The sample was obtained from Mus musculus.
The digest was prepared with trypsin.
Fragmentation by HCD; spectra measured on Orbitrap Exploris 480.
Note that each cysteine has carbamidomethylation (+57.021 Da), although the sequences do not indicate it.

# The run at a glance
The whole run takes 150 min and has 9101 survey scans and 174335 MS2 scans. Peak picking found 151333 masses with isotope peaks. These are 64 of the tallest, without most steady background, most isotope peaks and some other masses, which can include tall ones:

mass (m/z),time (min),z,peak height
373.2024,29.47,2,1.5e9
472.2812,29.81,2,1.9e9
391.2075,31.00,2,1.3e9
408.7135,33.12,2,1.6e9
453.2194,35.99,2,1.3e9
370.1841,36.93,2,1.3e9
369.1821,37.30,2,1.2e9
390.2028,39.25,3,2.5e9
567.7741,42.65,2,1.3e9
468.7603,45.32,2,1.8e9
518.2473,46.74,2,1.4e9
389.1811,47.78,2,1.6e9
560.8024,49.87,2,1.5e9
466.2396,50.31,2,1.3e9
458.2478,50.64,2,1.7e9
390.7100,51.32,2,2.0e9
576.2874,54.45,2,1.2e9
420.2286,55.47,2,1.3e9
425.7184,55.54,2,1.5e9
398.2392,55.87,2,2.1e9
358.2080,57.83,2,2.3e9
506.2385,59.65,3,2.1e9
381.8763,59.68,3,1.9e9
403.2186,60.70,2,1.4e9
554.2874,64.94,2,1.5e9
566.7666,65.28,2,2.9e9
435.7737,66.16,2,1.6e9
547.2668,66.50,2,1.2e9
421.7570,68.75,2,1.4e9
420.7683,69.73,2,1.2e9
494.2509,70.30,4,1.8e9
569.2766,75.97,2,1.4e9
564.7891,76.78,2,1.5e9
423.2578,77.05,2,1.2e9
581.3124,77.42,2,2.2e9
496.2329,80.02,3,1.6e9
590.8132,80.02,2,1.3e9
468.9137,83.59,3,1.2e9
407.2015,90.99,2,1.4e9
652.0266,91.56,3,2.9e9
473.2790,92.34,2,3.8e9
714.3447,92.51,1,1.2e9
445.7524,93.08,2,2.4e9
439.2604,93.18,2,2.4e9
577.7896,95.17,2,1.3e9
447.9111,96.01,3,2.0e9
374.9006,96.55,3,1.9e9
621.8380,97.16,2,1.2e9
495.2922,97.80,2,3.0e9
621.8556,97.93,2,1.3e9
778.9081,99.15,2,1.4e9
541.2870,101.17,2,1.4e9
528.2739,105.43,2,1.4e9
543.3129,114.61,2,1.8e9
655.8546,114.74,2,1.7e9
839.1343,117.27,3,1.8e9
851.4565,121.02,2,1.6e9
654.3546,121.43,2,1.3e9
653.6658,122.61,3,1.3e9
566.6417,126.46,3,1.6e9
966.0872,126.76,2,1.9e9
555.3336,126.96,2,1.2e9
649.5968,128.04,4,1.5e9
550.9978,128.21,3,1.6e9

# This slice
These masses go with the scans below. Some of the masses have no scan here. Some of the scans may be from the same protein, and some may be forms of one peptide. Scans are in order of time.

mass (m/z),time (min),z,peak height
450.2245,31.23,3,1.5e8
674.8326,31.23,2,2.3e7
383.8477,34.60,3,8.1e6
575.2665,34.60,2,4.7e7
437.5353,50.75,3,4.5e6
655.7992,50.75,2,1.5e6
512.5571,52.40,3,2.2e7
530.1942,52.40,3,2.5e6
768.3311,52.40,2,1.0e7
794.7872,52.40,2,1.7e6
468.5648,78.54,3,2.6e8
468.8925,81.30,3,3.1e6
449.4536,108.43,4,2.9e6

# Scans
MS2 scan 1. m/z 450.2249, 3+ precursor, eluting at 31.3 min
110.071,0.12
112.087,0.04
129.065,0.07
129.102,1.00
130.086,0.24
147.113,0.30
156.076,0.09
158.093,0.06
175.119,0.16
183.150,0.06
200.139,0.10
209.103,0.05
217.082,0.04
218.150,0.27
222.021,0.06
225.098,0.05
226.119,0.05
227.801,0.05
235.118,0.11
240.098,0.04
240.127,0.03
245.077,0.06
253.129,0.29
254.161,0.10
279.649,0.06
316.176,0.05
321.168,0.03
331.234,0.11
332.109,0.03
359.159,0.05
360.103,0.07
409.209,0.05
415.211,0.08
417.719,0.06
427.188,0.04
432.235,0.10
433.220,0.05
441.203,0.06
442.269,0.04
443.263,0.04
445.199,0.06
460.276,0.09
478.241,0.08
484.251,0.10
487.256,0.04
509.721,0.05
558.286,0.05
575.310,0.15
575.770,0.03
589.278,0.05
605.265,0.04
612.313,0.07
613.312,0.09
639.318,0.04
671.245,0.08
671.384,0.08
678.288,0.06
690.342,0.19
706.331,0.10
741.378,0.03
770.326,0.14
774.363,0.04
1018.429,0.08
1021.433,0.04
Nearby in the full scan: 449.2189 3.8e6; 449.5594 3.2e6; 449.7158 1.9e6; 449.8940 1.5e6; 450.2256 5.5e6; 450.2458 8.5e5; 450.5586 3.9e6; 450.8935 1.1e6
Peak labels: 129.102 is y_1-18, 147.113 is y_1, 218.150 is y_2, 130.086 is y_1-17, 575.310 is y_5, 331.234 is y_3, 200.139 is b_2, 460.276 is y_4, 1018.429 is b_9, 360.103 is DDE internal, 279.649 is b_5^2+, 445.199 is b_8^2+, 509.721 is b_9^2+, 359.159 is KDD internal, 558.286 is b_5, 639.318 is y_11^2+, 442.269 is y_4-18, 1021.433 is y_9, 443.263 is b_4, 774.363 is b_7, 321.168 is b_6-18^2+, 332.109 is DDT internal
Match: AKKDDTDDEIAK (confident)
Source protein: Calnexin (Canx, P35564)

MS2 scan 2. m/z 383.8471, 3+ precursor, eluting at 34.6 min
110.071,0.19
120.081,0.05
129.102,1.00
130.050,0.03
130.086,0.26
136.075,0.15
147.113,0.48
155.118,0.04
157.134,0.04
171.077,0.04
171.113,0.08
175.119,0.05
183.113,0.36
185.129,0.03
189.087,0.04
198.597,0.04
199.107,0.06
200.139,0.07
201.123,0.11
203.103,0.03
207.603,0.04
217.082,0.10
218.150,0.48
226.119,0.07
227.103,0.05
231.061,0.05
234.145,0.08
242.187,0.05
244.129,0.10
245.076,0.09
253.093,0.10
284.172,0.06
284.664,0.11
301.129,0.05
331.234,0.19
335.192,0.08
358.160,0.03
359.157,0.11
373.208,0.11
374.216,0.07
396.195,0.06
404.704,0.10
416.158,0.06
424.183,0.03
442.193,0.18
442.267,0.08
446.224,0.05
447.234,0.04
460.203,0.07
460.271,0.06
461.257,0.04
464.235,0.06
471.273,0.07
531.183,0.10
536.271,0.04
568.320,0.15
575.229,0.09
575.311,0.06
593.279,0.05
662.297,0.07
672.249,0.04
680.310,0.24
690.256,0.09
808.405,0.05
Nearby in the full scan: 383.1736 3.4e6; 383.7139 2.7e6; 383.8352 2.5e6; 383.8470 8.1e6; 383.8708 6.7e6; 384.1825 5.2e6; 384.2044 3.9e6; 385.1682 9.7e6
Against scan 1, the neutral mass is about 199.13 Da lighter. Recurring here: that scan's y_1, y_2, y_3 and y_4. Shifted by that mass: scan 1's b_4 to 244.129 (b_2 here), b_5 to 359.157 (b_3 here), b_7 to 575.229 (b_5 here).
Peak labels: 129.102 is y_1-18, 147.113 is y_1, 218.150 is y_2, 130.086 is y_1-17, 331.234 is y_3, 442.193 is b_4-18, 359.157 is b_3, 201.123 is y_2-17, 244.129 is b_2, 690.256 is b_6, 575.229 is b_5, 442.267 is y_4-18, 226.119 is b_2-18, 460.203 is b_4, 200.139 is y_2-18, 460.271 is y_4, 396.195 is y_7^2+, 227.103 is b_2-17, 171.077 is b_3-18^2+, 672.249 is b_6-18, 358.160 is DEI internal
Match: KDDTDDEIAK (confident)
Source protein: Calnexin (Canx, P35564)

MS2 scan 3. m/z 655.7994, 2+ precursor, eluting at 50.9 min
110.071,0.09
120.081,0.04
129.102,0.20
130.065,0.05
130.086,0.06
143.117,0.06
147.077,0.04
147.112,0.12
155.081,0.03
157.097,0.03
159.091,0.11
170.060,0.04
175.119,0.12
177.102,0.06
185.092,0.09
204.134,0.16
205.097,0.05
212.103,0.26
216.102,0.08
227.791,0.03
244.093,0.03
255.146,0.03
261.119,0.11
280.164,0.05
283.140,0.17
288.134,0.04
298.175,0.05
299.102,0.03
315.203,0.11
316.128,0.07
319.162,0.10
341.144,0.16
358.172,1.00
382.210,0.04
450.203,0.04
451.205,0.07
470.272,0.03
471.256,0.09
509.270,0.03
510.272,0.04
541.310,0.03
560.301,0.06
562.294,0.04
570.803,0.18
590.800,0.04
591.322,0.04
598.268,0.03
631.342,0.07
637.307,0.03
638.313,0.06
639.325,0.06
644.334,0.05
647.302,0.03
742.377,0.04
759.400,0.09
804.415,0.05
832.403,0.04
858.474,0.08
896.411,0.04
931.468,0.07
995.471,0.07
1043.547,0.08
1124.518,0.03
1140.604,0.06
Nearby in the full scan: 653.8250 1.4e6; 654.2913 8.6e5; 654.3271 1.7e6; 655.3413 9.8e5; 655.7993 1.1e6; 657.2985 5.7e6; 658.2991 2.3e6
Peak labels: 129.102 is y_1-18, 147.112 is y_1, 159.091 is imm W, 995.471 is y_8, 316.128 is b_2, 931.468 is y_8-64, 130.086 is y_1-17, 288.134 is a_2, 832.403 is y_7-64, 896.411 is y_7, 1124.518 is y_9
Match: WEVDEM[Oxidation]KETK (fairly confident)
Source protein: Calnexin (Canx, P35564)

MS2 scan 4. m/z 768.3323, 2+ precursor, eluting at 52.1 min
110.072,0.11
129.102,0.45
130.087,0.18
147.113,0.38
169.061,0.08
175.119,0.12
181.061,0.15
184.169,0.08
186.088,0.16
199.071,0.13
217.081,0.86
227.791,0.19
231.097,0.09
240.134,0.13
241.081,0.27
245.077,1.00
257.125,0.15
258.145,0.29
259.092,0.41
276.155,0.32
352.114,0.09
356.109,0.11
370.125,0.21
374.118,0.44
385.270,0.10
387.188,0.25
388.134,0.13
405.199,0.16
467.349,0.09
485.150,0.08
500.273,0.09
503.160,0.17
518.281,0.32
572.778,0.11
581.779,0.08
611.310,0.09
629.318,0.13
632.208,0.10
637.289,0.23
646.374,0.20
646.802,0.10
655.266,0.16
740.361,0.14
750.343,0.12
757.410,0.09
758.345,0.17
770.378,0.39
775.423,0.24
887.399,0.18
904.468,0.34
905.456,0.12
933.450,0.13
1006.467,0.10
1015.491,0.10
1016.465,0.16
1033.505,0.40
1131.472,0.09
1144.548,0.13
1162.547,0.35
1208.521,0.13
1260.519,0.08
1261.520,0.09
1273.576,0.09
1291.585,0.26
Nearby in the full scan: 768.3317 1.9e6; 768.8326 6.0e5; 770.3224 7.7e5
Peak labels: 245.077 is b_2, 217.081 is a_2, 129.102 is y_1-18, 374.118 is b_3, 259.092 is EE internal, 1033.505 is y_8, 147.113 is y_1, 1162.547 is y_9, 904.468 is y_7, 518.281 is y_4, 276.155 is y_2, 258.145 is y_2-18, 241.081 is EE-18 internal, 1291.585 is y_10, 387.188 is y_3-18, 775.423 is y_6, 637.289 is y_10-18^2+, 370.125 is EEE-18 internal, 646.374 is y_5, 130.087 is y_1-17, 503.160 is b_4, 1016.465 is y_8-17, 405.199 is y_3, 388.134 is EEE internal, 1144.548 is y_9-18, 356.109 is b_3-18, 572.778 is y_9-18^2+, 1015.491 is y_8-18, 632.208 is b_5, 757.410 is y_6-18, 1273.576 is y_10-18, 1261.520 is b_10 isotope, 1131.472 is b_9, 231.097 is EE-28 internal, 500.273 is y_4-18, 485.150 is b_4-18, 581.779 is y_9^2+, 1260.519 is b_10
Match: DEEEEEEKLEEK (confident)
Source protein: Calnexin (Canx, P35564)

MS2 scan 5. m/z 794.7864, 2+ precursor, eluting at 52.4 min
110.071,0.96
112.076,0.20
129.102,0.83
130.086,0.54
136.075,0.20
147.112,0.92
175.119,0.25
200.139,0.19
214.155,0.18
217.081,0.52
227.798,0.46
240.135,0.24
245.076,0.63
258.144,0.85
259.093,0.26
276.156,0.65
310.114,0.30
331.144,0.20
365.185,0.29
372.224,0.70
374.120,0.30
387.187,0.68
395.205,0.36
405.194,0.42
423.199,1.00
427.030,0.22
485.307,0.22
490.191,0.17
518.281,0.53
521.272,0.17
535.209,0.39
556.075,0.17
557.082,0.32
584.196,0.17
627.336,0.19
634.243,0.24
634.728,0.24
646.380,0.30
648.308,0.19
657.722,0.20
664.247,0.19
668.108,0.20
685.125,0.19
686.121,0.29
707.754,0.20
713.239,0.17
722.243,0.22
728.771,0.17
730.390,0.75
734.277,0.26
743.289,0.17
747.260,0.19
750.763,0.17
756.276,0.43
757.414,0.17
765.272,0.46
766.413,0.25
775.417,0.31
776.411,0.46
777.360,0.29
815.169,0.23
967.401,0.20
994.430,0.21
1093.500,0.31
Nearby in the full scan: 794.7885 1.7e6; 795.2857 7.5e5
Compared with scan 4, the neutral mass is about 52.91 Da heavier. Shared peaks include scan 4's b_2, b_3, y_1, y_2, y_3, y_4, y_5 and y_6. Moved by the same mass: scan 4's b_4 to 556.075, b_5 to 685.125.
Peak labels: 147.112 is y_1, 258.144 is y_2-18, 129.102 is y_1-18, 387.187 is y_3-18, 276.156 is y_2, 245.076 is b_2, 130.086 is y_1-17, 518.281 is y_4, 217.081 is a_2, 405.194 is y_3, 775.417 is y_6, 374.120 is b_3, 646.380 is y_5, 664.247 is y_10-17^2+, 685.125 is b_5, 556.075 is b_4, 757.414 is y_6-18, 728.771 is y_11-17^2+
Match: DEEEEEEKLEEK, carrying an iron(III) ion in place of three protons (+52.911 Da) at an undetermined site (fairly confident)
Source protein: Calnexin (Canx, P35564)

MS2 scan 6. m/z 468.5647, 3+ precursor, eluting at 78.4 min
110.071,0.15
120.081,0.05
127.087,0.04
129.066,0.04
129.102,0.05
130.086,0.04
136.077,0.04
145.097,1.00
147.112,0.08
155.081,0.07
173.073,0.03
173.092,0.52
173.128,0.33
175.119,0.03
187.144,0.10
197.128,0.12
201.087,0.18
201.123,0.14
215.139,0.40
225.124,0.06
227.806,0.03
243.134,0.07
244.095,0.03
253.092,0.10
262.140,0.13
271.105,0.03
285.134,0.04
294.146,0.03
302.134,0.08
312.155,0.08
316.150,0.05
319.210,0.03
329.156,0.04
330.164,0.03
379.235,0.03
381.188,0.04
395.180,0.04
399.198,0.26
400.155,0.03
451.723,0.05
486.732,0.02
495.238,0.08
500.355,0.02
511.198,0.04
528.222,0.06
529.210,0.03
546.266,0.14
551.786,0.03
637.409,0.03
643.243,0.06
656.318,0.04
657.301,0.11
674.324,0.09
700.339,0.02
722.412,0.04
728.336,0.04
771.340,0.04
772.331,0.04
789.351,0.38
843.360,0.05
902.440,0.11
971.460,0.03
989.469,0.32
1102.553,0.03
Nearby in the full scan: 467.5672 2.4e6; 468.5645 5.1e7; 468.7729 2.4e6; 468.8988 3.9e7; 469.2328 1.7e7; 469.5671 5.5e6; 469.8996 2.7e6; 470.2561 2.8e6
Peak labels: 145.097 is a_2, 173.092 is b_2, 215.139 is EL-28 internal, 789.351 is y_6, 173.128 is LS-28 internal, 989.469 is y_8, 399.198 is y_3, 201.087 is AE internal, 110.071 is imm H, 546.266 is y_4, 201.123 is LS internal, 262.140 is y_2, 902.440 is y_7, 657.301 is y_5-17, 253.092 is HD internal, 674.324 is y_5, 302.134 is b_3, 147.112 is y_1, 312.155 is ELS-18 internal, 495.238 is y_8^2+, 243.134 is EL internal, 155.081 is b_2-18, 225.124 is EL-18 internal, 528.222 is DQFH internal, 120.081 is imm F, 129.102 is y_1-18, 316.150 is SLD internal, 451.723 is y_7^2+, 656.318 is y_5-18, 329.156 is y_5-17^2+, 771.340 is y_6-18, 772.331 is y_6-17, 381.188 is y_3-18, 285.134 is FH internal, 395.180 is y_6^2+, 130.086 is y_1-17, 244.095 is DQ internal, 1102.553 is y_9, 330.164 is ELS internal, 551.786 is y_9^2+, 971.460 is y_8-18
Match: TAELSLDQFHDK (confident)
Source protein: Calnexin (Canx, P35564)

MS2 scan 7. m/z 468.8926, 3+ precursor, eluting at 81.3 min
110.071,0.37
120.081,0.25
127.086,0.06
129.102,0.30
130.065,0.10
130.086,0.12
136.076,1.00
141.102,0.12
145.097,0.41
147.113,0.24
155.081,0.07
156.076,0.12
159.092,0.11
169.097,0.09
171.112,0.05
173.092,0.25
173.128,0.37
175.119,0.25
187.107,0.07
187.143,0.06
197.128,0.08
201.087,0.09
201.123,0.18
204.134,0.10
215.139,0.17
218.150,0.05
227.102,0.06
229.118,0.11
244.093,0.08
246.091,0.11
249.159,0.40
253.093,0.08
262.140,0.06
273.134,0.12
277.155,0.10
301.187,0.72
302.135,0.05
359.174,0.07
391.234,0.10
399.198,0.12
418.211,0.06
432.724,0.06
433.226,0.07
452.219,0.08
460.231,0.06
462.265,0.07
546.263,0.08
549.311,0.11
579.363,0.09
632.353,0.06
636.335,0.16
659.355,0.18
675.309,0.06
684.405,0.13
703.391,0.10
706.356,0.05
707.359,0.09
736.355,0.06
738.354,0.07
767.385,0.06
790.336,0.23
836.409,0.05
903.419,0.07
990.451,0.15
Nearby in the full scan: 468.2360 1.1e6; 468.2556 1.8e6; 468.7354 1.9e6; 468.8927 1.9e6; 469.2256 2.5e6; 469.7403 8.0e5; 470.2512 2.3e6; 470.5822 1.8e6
Against scan 6, this peptide measures about 0.98 Da heavier. The peaks in common include scan 6's b_2, b_3, y_1, y_2, y_3 and y_4. Shifted by that mass: scan 6's y_5 to 675.309, y_6 to 790.336, y_7 to 903.419, y_8 to 990.451.
Peak labels: 145.097 is a_2, 110.071 is imm H, 129.102 is y_1-18, 120.081 is imm F, 173.092 is b_2, 147.113 is y_1, 790.336 is y_6, 990.451 is y_8, 130.086 is y_1-17, 399.198 is y_3, 546.263 is y_4, 155.081 is b_2-18, 903.419 is y_7, 262.140 is y_2, 675.309 is y_5, 302.135 is b_3
Match: TAELSLDQ[Deamidated]FHDK (confident)
Source protein: Calnexin (Canx, P35564)

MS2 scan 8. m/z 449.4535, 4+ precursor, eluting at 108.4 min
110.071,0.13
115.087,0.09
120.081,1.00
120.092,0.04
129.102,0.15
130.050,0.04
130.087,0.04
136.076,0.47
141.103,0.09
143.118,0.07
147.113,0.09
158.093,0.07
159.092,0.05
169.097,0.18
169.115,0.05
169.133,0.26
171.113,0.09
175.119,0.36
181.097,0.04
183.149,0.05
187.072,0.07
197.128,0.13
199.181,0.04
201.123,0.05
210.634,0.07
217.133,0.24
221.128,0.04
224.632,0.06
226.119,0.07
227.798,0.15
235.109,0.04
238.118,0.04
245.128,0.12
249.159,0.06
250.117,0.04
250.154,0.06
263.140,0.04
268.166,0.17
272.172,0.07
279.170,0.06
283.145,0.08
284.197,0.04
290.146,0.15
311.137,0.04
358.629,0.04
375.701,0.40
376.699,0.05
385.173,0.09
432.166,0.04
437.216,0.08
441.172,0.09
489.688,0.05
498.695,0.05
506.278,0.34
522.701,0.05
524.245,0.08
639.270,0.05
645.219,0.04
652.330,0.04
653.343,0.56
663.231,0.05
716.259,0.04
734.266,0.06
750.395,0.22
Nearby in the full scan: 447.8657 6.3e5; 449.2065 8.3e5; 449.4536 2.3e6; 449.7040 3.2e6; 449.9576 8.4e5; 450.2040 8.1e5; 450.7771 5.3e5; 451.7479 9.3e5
Peak labels: 120.081 is imm F, 136.076 is imm Y, 175.119 is y_1, 169.133 is PV-28 internal, 169.097 is b_2, 268.166 is b_3, 290.146 is y_2, 197.128 is PV internal, 441.172 is y_7^2+, 385.173 is PTGE internal, 141.103 is a_2, 524.245 is y_4, 437.216 is y_3, 283.145 is YF-28 internal, 187.072 is GE internal, 158.093 is y_1-17, 250.154 is b_3-18, 734.266 is y_6, 522.701 is y_8^2+, 663.231 is y_5, 716.259 is y_6-18, 645.219 is y_5-18, 652.330 is b_7, 432.166 is y_7-18^2+, 235.109 is SF internal, 311.137 is YF internal, 263.140 is VY internal, 358.629 is y_6-18^2+
Match: APVPTGEVYFADSFDR with an aluminium ion in place of three protons (+23.958 Da); the site is not settled (fairly confident)
Source protein: Calnexin (Canx, P35564)

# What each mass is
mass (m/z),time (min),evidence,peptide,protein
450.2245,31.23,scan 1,AKKDDTDDEIAK,Canx
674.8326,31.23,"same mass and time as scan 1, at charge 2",AKKDDTDDEIAK,Canx
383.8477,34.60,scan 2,KDDTDDEIAK,Canx
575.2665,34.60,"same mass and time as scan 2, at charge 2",KDDTDDEIAK,Canx
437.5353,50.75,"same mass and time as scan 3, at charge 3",WEVDEM[Oxidation]KETK,Canx
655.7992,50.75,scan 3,WEVDEM[Oxidation]KETK,Canx
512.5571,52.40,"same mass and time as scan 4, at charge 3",DEEEEEEKLEEK,Canx
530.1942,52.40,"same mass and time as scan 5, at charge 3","DEEEEEEKLEEK plus an iron(III) ion in place of three protons (+52.911 Da), site not determined",Canx
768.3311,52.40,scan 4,DEEEEEEKLEEK,Canx
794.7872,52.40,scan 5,"DEEEEEEKLEEK and an iron(III) ion in place of three protons (+52.911 Da), position not fixed by the fragments",Canx
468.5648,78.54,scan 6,TAELSLDQFHDK,Canx
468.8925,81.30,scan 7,TAELSLDQ[Deamidated]FHDK,Canx
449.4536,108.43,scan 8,"APVPTGEVYFADSFDR and an aluminium ion in place of three protons (+23.958 Da), position not fixed by the fragments",Canx

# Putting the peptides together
- Scans 1, 2, 3, 4, 5, 6, 7 and 8: 6 peptides of Calnexin (Canx, P35564). These scans cover residues 63-78, 89-100, 105-114, 172-183 and 539-550 of its 591 residues.